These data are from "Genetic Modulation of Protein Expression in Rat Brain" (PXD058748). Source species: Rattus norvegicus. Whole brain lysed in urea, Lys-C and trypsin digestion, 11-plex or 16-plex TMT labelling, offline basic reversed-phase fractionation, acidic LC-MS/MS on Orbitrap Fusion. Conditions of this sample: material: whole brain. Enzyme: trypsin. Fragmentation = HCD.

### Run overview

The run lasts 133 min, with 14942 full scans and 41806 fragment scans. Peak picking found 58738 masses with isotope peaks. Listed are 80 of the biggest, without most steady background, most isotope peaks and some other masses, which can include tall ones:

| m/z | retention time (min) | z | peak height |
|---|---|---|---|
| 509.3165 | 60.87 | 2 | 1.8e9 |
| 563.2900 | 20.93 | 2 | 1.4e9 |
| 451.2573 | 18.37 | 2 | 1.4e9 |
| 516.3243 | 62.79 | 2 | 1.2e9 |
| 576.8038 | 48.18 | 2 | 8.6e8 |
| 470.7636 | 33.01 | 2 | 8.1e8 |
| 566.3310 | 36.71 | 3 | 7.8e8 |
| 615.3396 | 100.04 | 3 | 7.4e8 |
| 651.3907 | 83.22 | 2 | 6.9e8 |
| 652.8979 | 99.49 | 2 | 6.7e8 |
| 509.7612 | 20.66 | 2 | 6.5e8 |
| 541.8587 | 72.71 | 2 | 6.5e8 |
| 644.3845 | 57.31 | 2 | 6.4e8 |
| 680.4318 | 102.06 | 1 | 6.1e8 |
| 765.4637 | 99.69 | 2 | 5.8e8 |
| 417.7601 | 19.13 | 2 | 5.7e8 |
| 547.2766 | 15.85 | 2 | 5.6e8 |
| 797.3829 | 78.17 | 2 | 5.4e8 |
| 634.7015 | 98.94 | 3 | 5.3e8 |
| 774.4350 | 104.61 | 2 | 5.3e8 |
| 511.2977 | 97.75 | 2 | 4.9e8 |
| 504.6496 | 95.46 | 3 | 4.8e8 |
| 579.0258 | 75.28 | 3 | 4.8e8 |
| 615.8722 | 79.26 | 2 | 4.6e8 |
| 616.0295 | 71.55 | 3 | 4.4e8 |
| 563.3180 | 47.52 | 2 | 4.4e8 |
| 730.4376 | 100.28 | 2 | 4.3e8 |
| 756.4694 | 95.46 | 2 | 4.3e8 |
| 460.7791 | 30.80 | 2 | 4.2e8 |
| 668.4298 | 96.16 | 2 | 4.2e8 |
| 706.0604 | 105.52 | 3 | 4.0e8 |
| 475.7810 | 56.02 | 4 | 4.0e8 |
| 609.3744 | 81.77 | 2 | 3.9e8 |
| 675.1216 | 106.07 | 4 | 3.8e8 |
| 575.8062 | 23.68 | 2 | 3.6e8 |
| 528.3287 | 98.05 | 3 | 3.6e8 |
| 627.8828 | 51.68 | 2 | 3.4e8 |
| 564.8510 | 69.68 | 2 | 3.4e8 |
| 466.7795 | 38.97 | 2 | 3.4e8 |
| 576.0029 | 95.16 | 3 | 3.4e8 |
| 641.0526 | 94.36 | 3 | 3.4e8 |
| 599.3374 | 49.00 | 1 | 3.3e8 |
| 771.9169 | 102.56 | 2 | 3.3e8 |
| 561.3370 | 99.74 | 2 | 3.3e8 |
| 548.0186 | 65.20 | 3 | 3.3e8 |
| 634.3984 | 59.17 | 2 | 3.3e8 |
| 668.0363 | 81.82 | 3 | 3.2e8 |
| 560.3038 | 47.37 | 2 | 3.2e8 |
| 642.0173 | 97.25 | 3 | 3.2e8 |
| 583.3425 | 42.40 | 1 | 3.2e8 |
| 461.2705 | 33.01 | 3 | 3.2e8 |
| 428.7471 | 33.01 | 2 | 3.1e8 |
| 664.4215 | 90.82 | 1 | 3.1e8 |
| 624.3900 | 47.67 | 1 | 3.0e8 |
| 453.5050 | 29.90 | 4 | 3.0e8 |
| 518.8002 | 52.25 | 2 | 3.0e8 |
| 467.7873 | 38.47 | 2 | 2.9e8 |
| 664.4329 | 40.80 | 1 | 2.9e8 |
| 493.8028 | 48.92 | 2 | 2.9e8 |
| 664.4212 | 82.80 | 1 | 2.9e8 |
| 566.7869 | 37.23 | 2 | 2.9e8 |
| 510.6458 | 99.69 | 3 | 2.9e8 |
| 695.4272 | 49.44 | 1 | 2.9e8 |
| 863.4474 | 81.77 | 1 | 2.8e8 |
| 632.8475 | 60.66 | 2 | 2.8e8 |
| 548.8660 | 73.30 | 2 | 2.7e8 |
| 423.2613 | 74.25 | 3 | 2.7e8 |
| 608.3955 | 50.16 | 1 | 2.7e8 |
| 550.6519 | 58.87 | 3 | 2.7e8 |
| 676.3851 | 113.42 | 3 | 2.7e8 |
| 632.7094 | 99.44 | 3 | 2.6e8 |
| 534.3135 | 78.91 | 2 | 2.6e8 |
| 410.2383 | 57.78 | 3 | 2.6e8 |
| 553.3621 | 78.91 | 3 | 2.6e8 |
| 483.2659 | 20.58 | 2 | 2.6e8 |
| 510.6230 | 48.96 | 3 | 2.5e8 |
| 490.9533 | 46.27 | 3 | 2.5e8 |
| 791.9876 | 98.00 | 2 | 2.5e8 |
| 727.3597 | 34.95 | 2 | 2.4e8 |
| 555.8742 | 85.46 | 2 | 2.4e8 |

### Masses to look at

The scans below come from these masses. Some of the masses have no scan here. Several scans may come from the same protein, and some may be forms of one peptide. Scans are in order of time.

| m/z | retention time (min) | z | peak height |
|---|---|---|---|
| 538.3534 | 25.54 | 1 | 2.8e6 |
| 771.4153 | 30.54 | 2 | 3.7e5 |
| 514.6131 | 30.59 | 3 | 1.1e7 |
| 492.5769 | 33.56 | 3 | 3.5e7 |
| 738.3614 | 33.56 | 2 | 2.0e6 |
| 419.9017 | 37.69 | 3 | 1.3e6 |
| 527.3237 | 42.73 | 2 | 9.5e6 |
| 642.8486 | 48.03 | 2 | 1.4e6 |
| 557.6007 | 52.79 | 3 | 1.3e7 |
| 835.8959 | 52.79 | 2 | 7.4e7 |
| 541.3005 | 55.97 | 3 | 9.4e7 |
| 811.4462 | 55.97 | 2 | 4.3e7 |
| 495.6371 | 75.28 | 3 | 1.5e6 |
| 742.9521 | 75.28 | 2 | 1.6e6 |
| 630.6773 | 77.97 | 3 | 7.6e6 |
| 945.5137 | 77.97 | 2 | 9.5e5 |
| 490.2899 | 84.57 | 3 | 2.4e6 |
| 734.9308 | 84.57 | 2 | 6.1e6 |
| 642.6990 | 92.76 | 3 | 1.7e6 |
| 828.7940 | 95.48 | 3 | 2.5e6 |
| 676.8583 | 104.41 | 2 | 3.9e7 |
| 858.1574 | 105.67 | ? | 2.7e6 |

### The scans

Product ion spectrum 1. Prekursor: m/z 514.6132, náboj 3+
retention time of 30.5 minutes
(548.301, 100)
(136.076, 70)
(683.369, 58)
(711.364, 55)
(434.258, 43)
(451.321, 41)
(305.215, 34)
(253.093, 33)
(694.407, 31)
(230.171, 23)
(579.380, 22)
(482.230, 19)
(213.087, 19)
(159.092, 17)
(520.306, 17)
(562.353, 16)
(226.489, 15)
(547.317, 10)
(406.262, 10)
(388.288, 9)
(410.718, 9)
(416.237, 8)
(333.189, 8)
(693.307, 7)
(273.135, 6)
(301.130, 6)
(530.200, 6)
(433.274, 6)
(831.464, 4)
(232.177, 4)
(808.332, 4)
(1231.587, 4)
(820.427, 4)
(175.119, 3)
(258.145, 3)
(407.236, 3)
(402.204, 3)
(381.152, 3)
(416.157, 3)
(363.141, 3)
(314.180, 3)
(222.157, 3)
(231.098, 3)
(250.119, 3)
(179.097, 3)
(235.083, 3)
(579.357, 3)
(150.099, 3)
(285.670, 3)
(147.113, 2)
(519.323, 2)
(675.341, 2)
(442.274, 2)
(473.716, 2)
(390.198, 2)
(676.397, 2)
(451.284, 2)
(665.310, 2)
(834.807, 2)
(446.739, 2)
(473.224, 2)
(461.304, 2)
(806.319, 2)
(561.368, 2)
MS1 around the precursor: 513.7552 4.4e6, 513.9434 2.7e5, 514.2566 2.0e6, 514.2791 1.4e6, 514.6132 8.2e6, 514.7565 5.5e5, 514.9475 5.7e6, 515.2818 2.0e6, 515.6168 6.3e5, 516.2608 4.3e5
Call: [TMTpro]-ENYHDQK[TMTpro]
Certainty: very high, 99%
Other possibilities: none
From: Spectrin beta chain (LOC314251, A6HCB4)
Fragment annotation:
b2 548.301
immonium Y 136.076
a3 683.369
b3 711.364
b1 434.258
y1 451.321
tag ion 305.215
int(HD) 253.093
y3 694.407
y2 579.380
b5 2+ 482.230
a2 520.306
y2-NH3 562.353
a1 406.262
y4 2+ 416.237
int(YH-CO) 273.135
int(YH) 301.130
int(NYHD) 530.200
y4 831.464
int(HDQ) 381.152
int(YHD) 416.157
b5-NH3 2+ 473.716
y3-H2O 676.397
b5-H2O 2+ 473.224
y2-H2O 561.368

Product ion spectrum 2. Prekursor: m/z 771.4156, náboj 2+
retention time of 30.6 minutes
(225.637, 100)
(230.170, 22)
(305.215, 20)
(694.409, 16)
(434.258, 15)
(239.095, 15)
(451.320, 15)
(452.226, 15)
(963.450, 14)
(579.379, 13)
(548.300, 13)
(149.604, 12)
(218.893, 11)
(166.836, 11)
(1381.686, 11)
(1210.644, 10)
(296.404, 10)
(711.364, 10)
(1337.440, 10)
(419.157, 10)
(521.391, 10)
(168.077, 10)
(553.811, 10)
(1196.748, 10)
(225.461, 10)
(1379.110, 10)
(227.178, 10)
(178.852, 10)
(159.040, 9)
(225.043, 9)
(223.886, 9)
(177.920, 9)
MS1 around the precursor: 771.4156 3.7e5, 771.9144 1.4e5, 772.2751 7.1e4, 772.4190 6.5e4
Same neutral mass as scan 1, at another charge and at about the same time. The peaks in common include scan 1's b1, b2, b3, y1, y2 and y3.
Call: [TMTpro]-ENYHDQK[TMTpro]
Certainty: very high, 99%
Other possibilities: none
From: Spectrin beta chain (LOC314251, A6HCB4)
Fragment annotation:
tag ion 305.215
y3 694.409
b1 434.258
y1 451.320
b5 963.450
y2 579.379
b2 548.300
b3 711.364

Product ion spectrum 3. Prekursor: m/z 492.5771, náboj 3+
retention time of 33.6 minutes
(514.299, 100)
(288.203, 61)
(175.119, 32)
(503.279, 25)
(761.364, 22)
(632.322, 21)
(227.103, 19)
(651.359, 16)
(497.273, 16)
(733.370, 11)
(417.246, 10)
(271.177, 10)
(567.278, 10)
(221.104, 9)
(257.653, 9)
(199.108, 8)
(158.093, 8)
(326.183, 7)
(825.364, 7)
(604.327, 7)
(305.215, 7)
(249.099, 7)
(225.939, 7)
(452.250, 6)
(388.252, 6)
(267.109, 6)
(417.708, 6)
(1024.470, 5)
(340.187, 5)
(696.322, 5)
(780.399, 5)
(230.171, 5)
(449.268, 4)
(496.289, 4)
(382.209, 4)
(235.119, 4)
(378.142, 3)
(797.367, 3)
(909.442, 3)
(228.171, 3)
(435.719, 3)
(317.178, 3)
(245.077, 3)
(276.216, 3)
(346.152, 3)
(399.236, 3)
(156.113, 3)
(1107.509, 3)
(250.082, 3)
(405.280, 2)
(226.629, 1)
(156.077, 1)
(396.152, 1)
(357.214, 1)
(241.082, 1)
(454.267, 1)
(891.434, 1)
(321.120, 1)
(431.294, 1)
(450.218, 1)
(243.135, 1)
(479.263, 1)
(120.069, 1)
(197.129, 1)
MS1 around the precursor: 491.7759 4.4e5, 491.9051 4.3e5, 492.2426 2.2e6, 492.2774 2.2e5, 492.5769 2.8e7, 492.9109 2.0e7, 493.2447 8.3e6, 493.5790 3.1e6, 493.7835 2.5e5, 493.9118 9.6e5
Call: [TMTpro]-M[Oxidation]DEEHPELR
Certainty: very high, 99%
Other possibilities: none
From: Secernin-1 (Scrn1, Q6AY84)
Fragment annotation:
y4 514.299
y2 288.203
y1 175.119
b2-CH4SO 503.279
b4-CH4SO 761.364
b3-CH4SO 632.322
int(PE) 227.103
y5 651.359
y4-NH3 497.273
y3 417.246
y2-NH3 271.177
b2 567.278
y4 2+ 257.653
int(PE-CO) 199.108
y1-NH3 158.093
y5 2+ 326.183
b4 825.364
tag ion 305.215
int(EH-H2O) 249.099
b1 452.250
int(EH) 267.109
y8 1024.470
int(PEL) 340.187
b3 696.322
y6 780.399
y4-H2O 496.289
int(HP) 235.119
int(EEH-H2O) 378.142
a4 797.367
y7 909.442
y5-H2O 2+ 317.178
int(DE) 245.077
y3-H2O 399.236
int(EEH) 396.152
y7-H2O 891.434
int(EL) 243.135

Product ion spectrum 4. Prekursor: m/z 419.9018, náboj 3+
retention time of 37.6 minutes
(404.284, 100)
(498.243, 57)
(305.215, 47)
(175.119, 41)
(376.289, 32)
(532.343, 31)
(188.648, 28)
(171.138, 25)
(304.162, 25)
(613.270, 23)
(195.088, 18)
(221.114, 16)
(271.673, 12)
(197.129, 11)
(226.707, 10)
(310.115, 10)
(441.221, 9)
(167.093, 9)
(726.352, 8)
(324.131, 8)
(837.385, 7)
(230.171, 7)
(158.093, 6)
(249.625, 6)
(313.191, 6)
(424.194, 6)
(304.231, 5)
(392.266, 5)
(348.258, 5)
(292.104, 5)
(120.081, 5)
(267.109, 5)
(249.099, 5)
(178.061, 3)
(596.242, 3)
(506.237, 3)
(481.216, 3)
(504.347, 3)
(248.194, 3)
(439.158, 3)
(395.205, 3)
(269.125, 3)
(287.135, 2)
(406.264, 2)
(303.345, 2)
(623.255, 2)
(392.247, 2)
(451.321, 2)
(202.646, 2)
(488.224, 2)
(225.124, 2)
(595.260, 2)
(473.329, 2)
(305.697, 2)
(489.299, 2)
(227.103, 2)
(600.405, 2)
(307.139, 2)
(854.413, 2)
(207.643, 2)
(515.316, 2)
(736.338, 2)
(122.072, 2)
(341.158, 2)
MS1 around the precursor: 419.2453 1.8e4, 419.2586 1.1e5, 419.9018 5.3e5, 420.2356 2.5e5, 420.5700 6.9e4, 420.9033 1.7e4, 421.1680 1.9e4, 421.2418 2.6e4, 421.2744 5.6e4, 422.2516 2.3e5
Call: [TMTpro]-VQLDGHER
Certainty: very high, 99%
Other possibilities: none
From: Calcium release-activated calcium modulator 2 protein (Orai2, B2ZDP9)
Fragment annotation:
b1 404.284
y4 498.243
tag ion 305.215
y1 175.119
a1 376.289
b2 532.343
y2 304.162
y5 613.270
int(GH) 195.088
y3 2+ 221.114
int(DGH) 310.115
y3 441.221
int(GH-CO) 167.093
y6 726.352
int(GHE) 324.131
y7-NH3 837.385
y1-NH3 158.093
y4 2+ 249.625
y3-NH3 424.194
int(HE) 267.109
int(HE-H2O) 249.099
y5-NH3 596.242
y4-NH3 481.216
a2 504.347
int(DGHE) 439.158
y2-NH3 287.135
y5-H2O 595.260
y5 2+ 307.139
y7 854.413
b2-NH3 515.316

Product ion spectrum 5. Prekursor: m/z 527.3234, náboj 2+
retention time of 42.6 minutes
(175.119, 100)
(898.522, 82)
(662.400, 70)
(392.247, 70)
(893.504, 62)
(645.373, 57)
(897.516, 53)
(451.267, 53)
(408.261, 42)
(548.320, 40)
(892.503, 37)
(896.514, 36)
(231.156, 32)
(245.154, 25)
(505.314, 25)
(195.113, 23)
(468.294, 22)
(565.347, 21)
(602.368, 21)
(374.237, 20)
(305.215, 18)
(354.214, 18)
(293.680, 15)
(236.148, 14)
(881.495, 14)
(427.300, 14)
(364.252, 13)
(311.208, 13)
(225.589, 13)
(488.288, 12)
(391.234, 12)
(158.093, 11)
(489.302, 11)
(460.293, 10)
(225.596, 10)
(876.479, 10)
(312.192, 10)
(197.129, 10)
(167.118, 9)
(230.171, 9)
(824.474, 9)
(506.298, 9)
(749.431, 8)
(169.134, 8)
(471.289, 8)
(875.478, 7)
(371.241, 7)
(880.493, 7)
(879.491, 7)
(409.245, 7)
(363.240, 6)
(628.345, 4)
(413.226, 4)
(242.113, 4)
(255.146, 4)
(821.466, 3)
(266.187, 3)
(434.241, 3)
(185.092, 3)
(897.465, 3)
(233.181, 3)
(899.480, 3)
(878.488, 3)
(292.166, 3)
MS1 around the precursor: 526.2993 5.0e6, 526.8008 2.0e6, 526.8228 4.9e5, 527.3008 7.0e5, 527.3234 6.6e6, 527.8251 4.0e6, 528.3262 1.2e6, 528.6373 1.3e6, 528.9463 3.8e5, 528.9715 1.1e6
Call: [TMTpro]-SPPPPVR
Certainty: high, 95%
Other possibilities: none
From: TBC1 domain family, member 10b (Predicted) (Tbc1d10b, A6I9M3)
Fragment annotation:
y1 175.119
y6 662.400
b1 392.247
y6-NH3 645.373
y4-NH3 451.267
y5-NH3 548.320
y4 468.294
y5 565.347
tag ion 305.215
y3-NH3 354.214
a1 364.252
int(PPPPV) 488.288
int(PPPV) 391.234
y1-NH3 158.093
b2 489.302
b2-H2O 471.289
y3 371.241
int(PPP) 292.166

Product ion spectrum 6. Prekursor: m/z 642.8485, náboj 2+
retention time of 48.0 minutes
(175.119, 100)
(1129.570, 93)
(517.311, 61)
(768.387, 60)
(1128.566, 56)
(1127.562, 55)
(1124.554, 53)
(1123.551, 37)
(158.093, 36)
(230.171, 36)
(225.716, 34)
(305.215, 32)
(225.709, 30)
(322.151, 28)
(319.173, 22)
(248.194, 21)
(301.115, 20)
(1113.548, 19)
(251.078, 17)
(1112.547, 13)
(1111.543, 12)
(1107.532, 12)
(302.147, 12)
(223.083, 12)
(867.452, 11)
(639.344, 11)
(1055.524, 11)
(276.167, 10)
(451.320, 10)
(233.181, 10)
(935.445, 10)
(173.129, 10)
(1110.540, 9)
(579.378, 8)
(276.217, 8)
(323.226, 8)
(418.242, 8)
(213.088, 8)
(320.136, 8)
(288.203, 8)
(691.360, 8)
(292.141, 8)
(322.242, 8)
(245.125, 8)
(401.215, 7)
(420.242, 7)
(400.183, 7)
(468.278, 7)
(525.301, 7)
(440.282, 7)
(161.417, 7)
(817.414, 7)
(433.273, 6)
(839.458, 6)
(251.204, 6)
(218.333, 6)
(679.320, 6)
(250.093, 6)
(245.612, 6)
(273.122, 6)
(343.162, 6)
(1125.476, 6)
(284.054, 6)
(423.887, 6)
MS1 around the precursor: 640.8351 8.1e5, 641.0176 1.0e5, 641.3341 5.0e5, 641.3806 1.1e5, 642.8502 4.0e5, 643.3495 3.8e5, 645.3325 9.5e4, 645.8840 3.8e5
Call: [TMTpro]-YGNEVVGSR
Certainty: very high, 99%
Other possibilities: none
From: SPARC/osteonectin, cwcv and kazal like domains proteoglycan 3 (Spock3, A0A8I6AMA2)
Fragment annotation:
y1 175.119
y5 517.311
b4 768.387
y1-NH3 158.093
tag ion 305.215
y3 319.173
int(GNE) 301.115
y3-NH3 302.147
b5 867.452
b3 639.344
y4 418.242
y2-NH3 245.125
y4-NH3 401.215
int(GNEV) 400.183
b1 468.278
b2 525.301
a1 440.282
y8 817.414
a5 839.458
int(NEV) 343.162

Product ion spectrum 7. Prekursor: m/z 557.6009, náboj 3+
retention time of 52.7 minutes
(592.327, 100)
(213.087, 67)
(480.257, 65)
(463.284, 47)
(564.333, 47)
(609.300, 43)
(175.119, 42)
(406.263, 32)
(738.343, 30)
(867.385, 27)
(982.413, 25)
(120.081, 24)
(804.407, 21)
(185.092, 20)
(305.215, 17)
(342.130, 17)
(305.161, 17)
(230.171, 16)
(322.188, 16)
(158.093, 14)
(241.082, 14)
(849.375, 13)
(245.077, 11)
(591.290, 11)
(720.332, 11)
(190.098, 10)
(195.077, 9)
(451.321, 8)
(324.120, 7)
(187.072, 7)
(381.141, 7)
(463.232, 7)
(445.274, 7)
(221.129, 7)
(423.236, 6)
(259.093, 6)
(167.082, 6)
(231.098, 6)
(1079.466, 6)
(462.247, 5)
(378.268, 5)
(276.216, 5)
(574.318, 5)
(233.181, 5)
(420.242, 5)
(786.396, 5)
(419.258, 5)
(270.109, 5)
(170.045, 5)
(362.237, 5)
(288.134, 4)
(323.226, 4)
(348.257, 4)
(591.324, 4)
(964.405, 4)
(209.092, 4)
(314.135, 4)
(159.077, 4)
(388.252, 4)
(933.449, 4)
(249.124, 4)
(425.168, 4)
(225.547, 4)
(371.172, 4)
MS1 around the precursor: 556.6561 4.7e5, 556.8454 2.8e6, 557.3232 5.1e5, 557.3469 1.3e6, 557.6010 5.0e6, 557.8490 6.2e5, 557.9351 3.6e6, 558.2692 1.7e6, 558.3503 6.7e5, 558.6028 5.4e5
Call: [TMTpro]-TGEPDEEEGTFR
Certainty: very high, 99%
Other possibilities: none
From: Phospholemman (Fxyd1, O08589)
Fragment annotation:
b3 592.327
int(PD) 213.087
y4 480.257
b2 463.284
a3 564.333
y5 609.300
y1 175.119
b1 406.263
y6 738.343
y7 867.385
y8 982.413
immonium F 120.081
b5 804.407
int(PD-CO) 185.092
tag ion 305.215
int(EPD) 342.130
y2-NH3 305.161
y2 322.188
y1-NH3 158.093
int(EE-H2O) 241.082
y7-H2O 849.375
int(DE) 245.077
y5-H2O 591.290
y6-H2O 720.332
int(EPD-H2O) 324.120
int(GE) 187.072
y4-NH3 463.232
b2-H2O 445.274
int(TF-CO) 221.129
y3 423.236
int(EE) 259.093
int(EE-CO) 231.098
y9 1079.466
y4-H2O 462.247
a1 378.268
b3-H2O 574.318
b5-H2O 786.396
y8-H2O 964.405
int(GT) 159.077
b6 933.449
int(TF) 249.124

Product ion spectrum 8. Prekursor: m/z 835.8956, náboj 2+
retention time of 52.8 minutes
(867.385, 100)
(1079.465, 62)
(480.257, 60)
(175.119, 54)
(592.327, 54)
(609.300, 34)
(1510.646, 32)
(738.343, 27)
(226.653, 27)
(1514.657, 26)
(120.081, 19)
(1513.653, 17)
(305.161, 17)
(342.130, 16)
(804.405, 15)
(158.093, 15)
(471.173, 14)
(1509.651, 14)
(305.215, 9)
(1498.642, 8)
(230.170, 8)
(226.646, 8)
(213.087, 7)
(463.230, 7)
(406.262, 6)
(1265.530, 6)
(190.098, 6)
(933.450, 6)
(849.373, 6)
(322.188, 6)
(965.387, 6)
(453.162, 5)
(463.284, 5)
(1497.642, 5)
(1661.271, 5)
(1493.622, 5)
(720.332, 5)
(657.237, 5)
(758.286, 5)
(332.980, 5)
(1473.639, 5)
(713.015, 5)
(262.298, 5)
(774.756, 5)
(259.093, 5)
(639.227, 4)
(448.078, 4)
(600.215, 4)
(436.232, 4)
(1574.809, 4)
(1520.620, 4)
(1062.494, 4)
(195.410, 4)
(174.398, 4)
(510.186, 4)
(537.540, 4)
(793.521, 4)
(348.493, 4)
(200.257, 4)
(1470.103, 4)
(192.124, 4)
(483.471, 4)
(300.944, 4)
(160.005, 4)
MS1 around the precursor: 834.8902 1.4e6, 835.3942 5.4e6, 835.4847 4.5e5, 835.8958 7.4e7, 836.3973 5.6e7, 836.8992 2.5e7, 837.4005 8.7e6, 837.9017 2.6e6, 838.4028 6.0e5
The same neutral mass as scan 7, in a different charge state and at about the same time. Recurring here: scan 7's b6, y1, y2, y4, y5, y6, y7 and y9.
Call: [TMTpro]-TGEPDEEEGTFR
Certainty: very high, 99%
Other possibilities: none
From: Phospholemman (Fxyd1, O08589)
Fragment annotation:
y7 867.385
y9 1079.465
y4 480.257
y1 175.119
b3 592.327
y5 609.300
y6 738.343
immonium F 120.081
y2-NH3 305.161
int(EPD) 342.130
b5 804.405
y1-NH3 158.093
int(EPDE) 471.173
tag ion 305.215
int(PD) 213.087
y4-NH3 463.230
b1 406.262
y11 1265.530
b6 933.450
y7-H2O 849.373
y2 322.188
y8-NH3 965.387
b2 463.284
y6-H2O 720.332
int(PDEEEG) 657.237
int(EE) 259.093
int(PDEEE) 600.215
b7 1062.494

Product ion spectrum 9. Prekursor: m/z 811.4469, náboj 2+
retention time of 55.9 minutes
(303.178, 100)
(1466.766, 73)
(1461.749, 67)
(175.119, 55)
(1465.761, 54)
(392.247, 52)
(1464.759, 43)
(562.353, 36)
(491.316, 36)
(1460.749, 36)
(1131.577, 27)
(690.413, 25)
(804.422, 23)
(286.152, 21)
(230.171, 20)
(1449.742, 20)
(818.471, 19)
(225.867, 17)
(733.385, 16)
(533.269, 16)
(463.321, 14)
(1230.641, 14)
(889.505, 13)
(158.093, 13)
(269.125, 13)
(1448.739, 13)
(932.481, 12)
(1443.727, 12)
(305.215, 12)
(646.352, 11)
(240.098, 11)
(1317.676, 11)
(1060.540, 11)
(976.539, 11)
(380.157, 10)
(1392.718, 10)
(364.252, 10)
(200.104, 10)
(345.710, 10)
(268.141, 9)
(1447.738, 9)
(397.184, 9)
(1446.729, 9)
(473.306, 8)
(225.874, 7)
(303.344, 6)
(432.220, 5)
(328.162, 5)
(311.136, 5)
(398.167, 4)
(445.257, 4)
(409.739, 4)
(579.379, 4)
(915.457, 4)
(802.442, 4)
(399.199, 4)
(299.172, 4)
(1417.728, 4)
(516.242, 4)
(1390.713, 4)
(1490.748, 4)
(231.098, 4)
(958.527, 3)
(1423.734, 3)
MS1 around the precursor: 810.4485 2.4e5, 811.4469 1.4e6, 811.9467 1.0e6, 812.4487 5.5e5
Call: [TMTpro]-SVAQQASLTEQR
Certainty: very high, 99%
Other possibilities: none
From: Rap1 GTPase-GDP dissociation stimulator 1 (Rap1gds1, A0A0G2K1D2)
Fragment annotation:
y2 303.178
y1 175.119
b1 392.247
b3 562.353
b2 491.316
y10 1131.577
b4 690.413
y7 804.422
y2-NH3 286.152
b5 818.471
y6 733.385
y4 533.269
a2 463.321
y11 1230.641
b6 889.505
y1-NH3 158.093
y8 932.481
tag ion 305.215
y5 646.352
y9 1060.540
b7 976.539
a1 364.252
int(AQ) 200.104
b2-H2O 473.306
y3 432.220
int(AQQ) 328.162
y8-NH3 915.457
p-H2O 2+ 802.442
int(AQQA) 399.199
int(VAQ) 299.172
y4-NH3 516.242
int(TE) 231.098
b7-H2O 958.527

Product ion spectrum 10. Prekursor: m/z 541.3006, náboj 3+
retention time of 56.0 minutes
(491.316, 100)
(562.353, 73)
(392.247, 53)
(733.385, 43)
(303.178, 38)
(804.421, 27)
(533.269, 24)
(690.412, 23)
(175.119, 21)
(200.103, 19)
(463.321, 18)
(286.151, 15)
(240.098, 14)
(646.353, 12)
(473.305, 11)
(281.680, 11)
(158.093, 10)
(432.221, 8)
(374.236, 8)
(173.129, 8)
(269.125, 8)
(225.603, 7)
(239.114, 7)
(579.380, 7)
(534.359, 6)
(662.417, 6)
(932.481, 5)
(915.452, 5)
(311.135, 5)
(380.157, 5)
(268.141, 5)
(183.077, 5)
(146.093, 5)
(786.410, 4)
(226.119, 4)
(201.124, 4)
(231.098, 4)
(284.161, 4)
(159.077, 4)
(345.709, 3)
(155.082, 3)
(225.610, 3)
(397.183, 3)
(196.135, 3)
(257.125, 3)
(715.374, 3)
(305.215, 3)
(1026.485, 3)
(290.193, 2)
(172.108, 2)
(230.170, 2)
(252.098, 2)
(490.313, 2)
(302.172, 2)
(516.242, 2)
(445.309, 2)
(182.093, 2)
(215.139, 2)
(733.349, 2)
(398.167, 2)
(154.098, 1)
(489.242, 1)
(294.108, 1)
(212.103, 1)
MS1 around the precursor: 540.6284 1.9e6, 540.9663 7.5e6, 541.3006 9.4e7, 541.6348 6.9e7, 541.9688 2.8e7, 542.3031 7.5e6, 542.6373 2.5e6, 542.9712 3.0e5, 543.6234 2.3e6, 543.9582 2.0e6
Same neutral mass as scan 9, in a different charge state and at about the same time. Shared peaks include that scan's y1, y2, y3, y4, y5, y6, y7 and y8.
Call: [TMTpro]-SVAQQASLTEQR
Certainty: very high, 99%
Other possibilities: none
From: Rap1 GTPase-GDP dissociation stimulator 1 (Rap1gds1, A0A0G2K1D2)
Fragment annotation:
b2 491.316
b3 562.353
b1 392.247
y6 733.385
y2 303.178
y7 804.421
y4 533.269
b4 690.412
y1 175.119
int(AQ) 200.103
a2 463.321
y2-NH3 286.151
y5 646.353
b2-H2O 473.305
y1-NH3 158.093
y3 432.221
int(SL-CO) 173.129
a3 534.359
a4 662.417
y8 932.481
y8-NH3 915.452
y7-H2O 786.410
int(SL) 201.124
int(TE) 231.098
int(SLT-H2O) 284.161
int(AS) 159.077
int(QQ) 257.125
y6-H2O 715.374
tag ion 305.215
int(AQ-CO) 172.108
int(SLT) 302.172
y4-NH3 516.242
int(LT) 215.139

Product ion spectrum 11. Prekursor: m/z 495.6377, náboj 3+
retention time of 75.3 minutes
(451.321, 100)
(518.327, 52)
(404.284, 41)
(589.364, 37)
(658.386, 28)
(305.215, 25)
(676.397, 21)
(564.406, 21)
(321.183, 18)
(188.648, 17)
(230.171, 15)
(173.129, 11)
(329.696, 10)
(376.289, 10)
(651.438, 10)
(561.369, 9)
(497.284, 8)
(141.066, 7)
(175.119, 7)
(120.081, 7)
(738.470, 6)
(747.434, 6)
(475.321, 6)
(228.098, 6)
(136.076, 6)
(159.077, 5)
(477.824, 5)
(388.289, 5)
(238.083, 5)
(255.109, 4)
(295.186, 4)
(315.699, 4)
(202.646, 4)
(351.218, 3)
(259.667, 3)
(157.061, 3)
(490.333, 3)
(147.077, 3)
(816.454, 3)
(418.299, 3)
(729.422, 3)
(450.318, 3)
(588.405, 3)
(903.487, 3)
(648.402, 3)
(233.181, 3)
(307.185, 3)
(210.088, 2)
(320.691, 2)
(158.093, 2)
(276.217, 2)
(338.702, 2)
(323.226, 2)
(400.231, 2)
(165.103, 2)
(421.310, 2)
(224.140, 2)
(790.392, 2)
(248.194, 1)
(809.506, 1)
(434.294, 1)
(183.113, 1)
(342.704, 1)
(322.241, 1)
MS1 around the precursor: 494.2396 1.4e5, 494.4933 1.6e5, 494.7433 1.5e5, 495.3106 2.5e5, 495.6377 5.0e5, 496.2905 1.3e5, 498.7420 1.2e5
Call: [TMTpro]-VNASASSLK[TMTpro]
Certainty: very high, 99%
Other possibilities: none
From: Fascin (Fscn1, P85845)
Fragment annotation:
y1 451.321
b2 518.327
b1 404.284
b3 589.364
b4-H2O 658.386
tag ion 305.215
b4 676.397
y2 564.406
a1 376.289
y3 651.438
a3 561.369
int(AS-H2O) 141.066
y4 738.470
b5 747.434
int(AS) 159.077
a2 490.333
b6-H2O 816.454
b5-H2O 729.422
b7-H2O 903.487
a4 648.402
y5 809.506
y1-NH3 434.294

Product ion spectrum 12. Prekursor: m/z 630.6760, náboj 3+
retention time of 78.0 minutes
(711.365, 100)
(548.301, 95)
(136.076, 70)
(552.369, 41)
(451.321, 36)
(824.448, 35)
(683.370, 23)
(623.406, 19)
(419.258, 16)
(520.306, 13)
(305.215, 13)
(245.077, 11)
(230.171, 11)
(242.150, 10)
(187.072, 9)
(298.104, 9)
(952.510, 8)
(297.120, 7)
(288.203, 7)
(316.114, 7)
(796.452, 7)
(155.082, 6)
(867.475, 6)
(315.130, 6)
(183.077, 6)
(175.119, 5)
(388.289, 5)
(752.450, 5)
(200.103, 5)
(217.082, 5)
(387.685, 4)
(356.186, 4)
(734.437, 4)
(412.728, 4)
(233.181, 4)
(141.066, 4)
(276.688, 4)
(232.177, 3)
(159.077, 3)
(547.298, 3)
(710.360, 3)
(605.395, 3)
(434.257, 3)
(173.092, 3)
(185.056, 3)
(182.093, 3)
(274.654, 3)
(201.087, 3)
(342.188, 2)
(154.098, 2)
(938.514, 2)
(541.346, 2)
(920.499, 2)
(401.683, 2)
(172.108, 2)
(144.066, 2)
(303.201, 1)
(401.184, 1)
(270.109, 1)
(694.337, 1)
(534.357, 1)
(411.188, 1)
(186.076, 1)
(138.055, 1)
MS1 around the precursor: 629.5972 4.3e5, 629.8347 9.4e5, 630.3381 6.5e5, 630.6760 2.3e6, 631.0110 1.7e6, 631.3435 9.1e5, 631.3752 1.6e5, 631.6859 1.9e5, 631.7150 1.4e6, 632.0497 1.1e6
Call: [TMTpro]-NEYLQADEATK[TMTpro]
Certainty: very high, 99%
Other possibilities: none
From: E3 ubiquitin-protein ligase RNF14 (Rnf14, A6J3G1)
Fragment annotation:
b3 711.365
b2 548.301
immonium Y 136.076
y2 552.369
y1 451.321
b4 824.448
a3 683.370
y3 623.406
b1 419.258
a2 520.306
tag ion 305.215
int(DE) 245.077
int(LQ) 242.150
int(AD) 187.072
int(ADE-H2O) 298.104
b5 952.510
int(ADE) 316.114
a4 796.452
int(AT-H2O) 155.082
y5 867.475
int(QAD) 315.130
int(EA-H2O) 183.077
y4 752.450
int(QA) 200.103
int(DE-CO) 217.082
y4-H2O 734.437
y2 2+ 276.688
int(AD-CO) 159.077
y3-H2O 605.395
int(AT) 173.092
int(EA) 201.087
y6 938.514
y6-H2O 920.499
int(QA-CO) 172.108
y3-H2O 2+ 303.201
b3-NH3 694.337
y2-H2O 534.357

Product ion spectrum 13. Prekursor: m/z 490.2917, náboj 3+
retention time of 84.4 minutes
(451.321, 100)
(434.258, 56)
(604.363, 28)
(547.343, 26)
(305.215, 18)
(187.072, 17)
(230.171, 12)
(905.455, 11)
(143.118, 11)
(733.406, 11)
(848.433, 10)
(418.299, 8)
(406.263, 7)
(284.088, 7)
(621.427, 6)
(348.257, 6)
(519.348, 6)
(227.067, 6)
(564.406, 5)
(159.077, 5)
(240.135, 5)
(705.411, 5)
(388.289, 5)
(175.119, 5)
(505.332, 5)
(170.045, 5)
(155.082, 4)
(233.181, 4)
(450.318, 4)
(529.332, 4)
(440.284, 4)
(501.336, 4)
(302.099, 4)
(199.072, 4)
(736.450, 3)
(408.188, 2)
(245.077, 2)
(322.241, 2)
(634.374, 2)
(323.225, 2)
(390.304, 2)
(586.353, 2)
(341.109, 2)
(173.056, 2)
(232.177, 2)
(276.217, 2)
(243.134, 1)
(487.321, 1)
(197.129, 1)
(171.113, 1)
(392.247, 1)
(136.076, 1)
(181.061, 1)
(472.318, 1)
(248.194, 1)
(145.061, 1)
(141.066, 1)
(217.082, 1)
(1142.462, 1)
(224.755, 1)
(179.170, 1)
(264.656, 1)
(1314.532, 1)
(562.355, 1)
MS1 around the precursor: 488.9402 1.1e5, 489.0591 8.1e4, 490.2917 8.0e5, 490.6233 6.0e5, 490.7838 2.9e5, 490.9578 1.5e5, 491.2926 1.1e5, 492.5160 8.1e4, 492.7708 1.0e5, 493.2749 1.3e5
Call: [TMTpro]-ELGEDGLK[TMTpro]
Certainty: very high, 99%
Other possibilities: none
From: Aldehyde dehydrogenase X, mitochondrial (Aldh1b1, Q66HF8)
Fragment annotation:
y1 451.321
b1 434.258
b3 604.363
b2 547.343
tag ion 305.215
int(GE) 187.072
b6 905.455
int(LG-CO) 143.118
b4 733.406
b5 848.433
a1 406.263
int(GED-H2O) 284.088
y3 621.427
a2 519.348
int(ED-H2O) 227.067
y2 564.406
int(GE-CO) 159.077
a4 705.411
b2-H2O 529.332
int(GED) 302.099
y4 736.450
int(ED) 245.077
b3-H2O 586.353
int(DG) 173.056
int(LG) 171.113
int(DG-CO) 145.061
int(ED-CO) 217.082

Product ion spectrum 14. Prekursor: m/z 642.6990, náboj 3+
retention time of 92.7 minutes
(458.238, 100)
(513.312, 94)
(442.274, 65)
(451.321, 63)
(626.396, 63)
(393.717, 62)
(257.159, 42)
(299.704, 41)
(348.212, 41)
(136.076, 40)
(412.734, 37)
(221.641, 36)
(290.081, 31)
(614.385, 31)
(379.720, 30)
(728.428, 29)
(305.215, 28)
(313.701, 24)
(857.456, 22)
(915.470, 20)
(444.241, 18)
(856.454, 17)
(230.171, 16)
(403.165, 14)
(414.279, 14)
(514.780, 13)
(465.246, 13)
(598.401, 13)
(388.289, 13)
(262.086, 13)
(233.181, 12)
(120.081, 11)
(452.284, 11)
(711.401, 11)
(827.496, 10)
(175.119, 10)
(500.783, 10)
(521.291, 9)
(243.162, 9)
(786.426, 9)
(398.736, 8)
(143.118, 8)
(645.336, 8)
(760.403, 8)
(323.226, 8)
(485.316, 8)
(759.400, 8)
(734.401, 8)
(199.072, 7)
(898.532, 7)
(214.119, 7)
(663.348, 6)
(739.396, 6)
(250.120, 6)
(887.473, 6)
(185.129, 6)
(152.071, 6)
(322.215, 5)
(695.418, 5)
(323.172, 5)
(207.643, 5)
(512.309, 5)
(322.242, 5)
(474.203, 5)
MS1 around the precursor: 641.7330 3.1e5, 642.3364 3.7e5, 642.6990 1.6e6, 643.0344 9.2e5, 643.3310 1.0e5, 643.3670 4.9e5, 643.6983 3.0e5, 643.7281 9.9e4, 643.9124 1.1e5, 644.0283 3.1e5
Call: [TMTpro]-HAIC[Carbamidomethyl]EIAVNYK[TMTpro]
Certainty: very high, 99%
Other possibilities: none
From: Spectrin beta chain (LOC314251, A6HCB4)
Fragment annotation:
b5 2+ 458.238
b2 513.312
b1 442.274
y1 451.321
b3 626.396
b4 2+ 393.717
b2 2+ 257.159
immonium Y 136.076
b1 2+ 221.641
int(C[Carbamidomethyl]E) 290.081
y2 614.385
y3 728.428
tag ion 305.215
b3 2+ 313.701
b5 915.470
int(IC[Carbamidomethyl]E) 403.165
a1 414.279
b6 2+ 514.780
a3 598.401
int(C[Carbamidomethyl]E-CO) 262.086
y3-NH3 711.401
y4 827.496
b4 786.426
a2 485.316
y10-NH3 2+ 734.401
y5 898.532
int(VN) 214.119
a5 887.473
int(AI) 185.129
int(AIC[Carbamidomethyl]E) 474.203

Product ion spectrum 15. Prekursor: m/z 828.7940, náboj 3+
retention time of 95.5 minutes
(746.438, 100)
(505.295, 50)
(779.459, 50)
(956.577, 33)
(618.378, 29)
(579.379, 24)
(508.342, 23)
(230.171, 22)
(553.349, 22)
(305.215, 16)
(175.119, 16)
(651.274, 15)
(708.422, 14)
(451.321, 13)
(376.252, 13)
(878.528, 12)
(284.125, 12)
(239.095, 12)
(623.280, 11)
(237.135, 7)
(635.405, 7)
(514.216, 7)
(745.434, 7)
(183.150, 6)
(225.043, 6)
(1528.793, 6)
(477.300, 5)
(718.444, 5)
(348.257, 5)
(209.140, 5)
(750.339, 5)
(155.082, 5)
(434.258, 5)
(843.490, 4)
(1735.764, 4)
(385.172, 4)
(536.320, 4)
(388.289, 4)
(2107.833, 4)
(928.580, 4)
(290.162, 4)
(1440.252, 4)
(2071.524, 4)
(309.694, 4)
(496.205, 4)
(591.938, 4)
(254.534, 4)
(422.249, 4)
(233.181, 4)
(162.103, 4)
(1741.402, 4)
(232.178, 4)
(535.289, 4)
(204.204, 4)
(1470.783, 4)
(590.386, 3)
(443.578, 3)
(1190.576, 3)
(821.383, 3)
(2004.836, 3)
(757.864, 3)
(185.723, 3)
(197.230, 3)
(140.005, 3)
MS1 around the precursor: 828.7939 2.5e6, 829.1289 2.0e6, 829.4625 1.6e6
Call: [TMTpro]-AELQPLPGETEHVAEAGK[TMTpro]
Certainty: very high, 99%
Other possibilities: none
From: Mitochondria-localized glutamic acid-rich protein (Mgarp, D4A4W7)
Fragment annotation:
b4 746.438
b2 505.295
y5 779.459
b6 956.577
b3 618.378
y3 579.379
y2 508.342
tag ion 305.215
int(PGETEH) 651.274
y4 708.422
y1 451.321
b1 376.252
y6 878.528
int(PGE) 284.125
int(HV) 237.135
int(PGETE) 514.216
y12 1528.793
a2 477.300
a4 718.444
a1 348.257
int(HV-CO) 209.140
int(PG) 155.082
b5 843.490
int(PGET) 385.172
a6 928.580
a3 590.386

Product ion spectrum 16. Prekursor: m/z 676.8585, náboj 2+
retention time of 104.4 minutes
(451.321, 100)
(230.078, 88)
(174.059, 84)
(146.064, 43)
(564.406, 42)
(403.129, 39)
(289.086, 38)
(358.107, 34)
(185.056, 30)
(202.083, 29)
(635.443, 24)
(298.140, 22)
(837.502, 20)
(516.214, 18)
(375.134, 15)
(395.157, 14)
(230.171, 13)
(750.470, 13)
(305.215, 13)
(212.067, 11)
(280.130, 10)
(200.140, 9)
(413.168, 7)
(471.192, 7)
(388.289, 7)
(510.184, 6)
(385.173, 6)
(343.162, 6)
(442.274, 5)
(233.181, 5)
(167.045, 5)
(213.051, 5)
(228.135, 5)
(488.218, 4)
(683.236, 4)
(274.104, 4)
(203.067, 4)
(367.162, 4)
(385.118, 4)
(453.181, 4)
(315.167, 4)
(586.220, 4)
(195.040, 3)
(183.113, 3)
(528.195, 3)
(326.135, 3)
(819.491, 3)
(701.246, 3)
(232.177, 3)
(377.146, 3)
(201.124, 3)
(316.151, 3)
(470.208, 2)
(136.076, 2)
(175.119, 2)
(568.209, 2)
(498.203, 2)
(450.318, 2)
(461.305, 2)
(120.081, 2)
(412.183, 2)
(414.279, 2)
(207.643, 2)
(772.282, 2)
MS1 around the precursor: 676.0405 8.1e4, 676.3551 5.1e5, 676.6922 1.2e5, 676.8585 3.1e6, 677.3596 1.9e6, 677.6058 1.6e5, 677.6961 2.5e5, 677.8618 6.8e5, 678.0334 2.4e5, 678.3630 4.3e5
Call: [Acetyl]-MDNLSDALK[TMTpro]
Certainty: very high, 99%
Other possibilities: none
From: Rap1 GTPase-GDP dissociation stimulator 1 (Rap1gds1, A0A0G2K1D2)
Fragment annotation:
y1 451.321
int(DN) 230.078
b1 174.059
a1 146.064
y2 564.406
b3 403.129
b2 289.086
int(SD-H2O) 185.056
int(DN-CO) 202.083
y3 635.443
int(LSD-H2O) 298.140
y5 837.502
b4 516.214
a3 375.134
y4 750.470
tag ion 305.215
int(NL-CO) 200.140
int(DNL) 343.162
int(NL) 228.135
a4 488.218
int(SDA) 274.104
int(SD) 203.067
b3-H2O 385.118
int(NLS) 315.167
b5-NH3 586.220
int(LS-H2O) 183.113
y5-H2O 819.491
b6-NH3 701.246
int(LS) 201.124
int(LSD) 316.151
b4-H2O 498.203
b7-NH3 772.282

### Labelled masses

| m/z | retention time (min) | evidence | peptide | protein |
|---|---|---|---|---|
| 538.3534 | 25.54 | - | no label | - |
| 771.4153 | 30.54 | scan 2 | [TMTpro]-ENYHDQK[TMTpro] | Spectrin beta chain (A6HCB4) |
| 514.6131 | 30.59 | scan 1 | [TMTpro]-ENYHDQK[TMTpro] | Spectrin beta chain (A6HCB4) |
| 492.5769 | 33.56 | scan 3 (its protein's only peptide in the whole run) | [TMTpro]-M[Oxidation]DEEHPELR | Scrn1 (rests on one peptide) |
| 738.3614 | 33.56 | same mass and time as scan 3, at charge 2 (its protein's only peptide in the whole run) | [TMTpro]-M[Oxidation]DEEHPELR | Scrn1 (rests on one peptide) |
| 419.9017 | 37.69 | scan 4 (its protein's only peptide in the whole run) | [TMTpro]-VQLDGHER | Orai2 (rests on one peptide) |
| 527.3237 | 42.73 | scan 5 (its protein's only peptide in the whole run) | [TMTpro]-SPPPPVR | Tbc1d10b (rests on one peptide) |
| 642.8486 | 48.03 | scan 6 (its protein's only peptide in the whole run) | [TMTpro]-YGNEVVGSR | Spock3 (rests on one peptide) |
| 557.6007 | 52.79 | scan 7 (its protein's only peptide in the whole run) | [TMTpro]-TGEPDEEEGTFR | Fxyd1 (rests on one peptide) |
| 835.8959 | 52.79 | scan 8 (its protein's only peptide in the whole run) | [TMTpro]-TGEPDEEEGTFR | Fxyd1 (rests on one peptide) |
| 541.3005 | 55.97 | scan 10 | [TMTpro]-SVAQQASLTEQR | Rap1gds1 |
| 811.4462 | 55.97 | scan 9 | [TMTpro]-SVAQQASLTEQR | Rap1gds1 |
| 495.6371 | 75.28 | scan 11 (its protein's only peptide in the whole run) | [TMTpro]-VNASASSLK[TMTpro] | Fscn1 (rests on one peptide) |
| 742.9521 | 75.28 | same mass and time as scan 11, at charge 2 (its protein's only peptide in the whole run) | [TMTpro]-VNASASSLK[TMTpro] | Fscn1 (rests on one peptide) |
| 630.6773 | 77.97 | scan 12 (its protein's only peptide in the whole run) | [TMTpro]-NEYLQADEATK[TMTpro] | Rnf14 (rests on one peptide) |
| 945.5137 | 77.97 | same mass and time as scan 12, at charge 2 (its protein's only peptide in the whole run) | [TMTpro]-NEYLQADEATK[TMTpro] | Rnf14 (rests on one peptide) |
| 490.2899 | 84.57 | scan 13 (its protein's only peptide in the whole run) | [TMTpro]-ELGEDGLK[TMTpro] | Aldh1b1 (rests on one peptide) |
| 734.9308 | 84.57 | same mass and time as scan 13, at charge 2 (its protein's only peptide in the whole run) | [TMTpro]-ELGEDGLK[TMTpro] | Aldh1b1 (rests on one peptide) |
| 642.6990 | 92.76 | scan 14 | [TMTpro]-HAIC[Carbamidomethyl]EIAVNYK[TMTpro] | Spectrin beta chain (A6HCB4) |
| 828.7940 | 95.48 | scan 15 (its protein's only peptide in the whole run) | [TMTpro]-AELQPLPGETEHVAEAGK[TMTpro] | Mgarp (rests on one peptide) |
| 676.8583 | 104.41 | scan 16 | [Acetyl]-MDNLSDALK[TMTpro] | Rap1gds1 |
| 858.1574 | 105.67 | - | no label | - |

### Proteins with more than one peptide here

- Scans 1, 2 and 14: 2 peptides of Spectrin beta chain (LOC314251, A6HCB4). These scans cover residues 491-497 and 2259-2269 of its 2347 residues.
- Scans 9, 10 and 16: 2 peptides of Rap1 GTPase-GDP dissociation stimulator 1 (Rap1gds1, A0A0G2K1D2). These scans cover residues 1-9 and 591-602 of its 607 residues.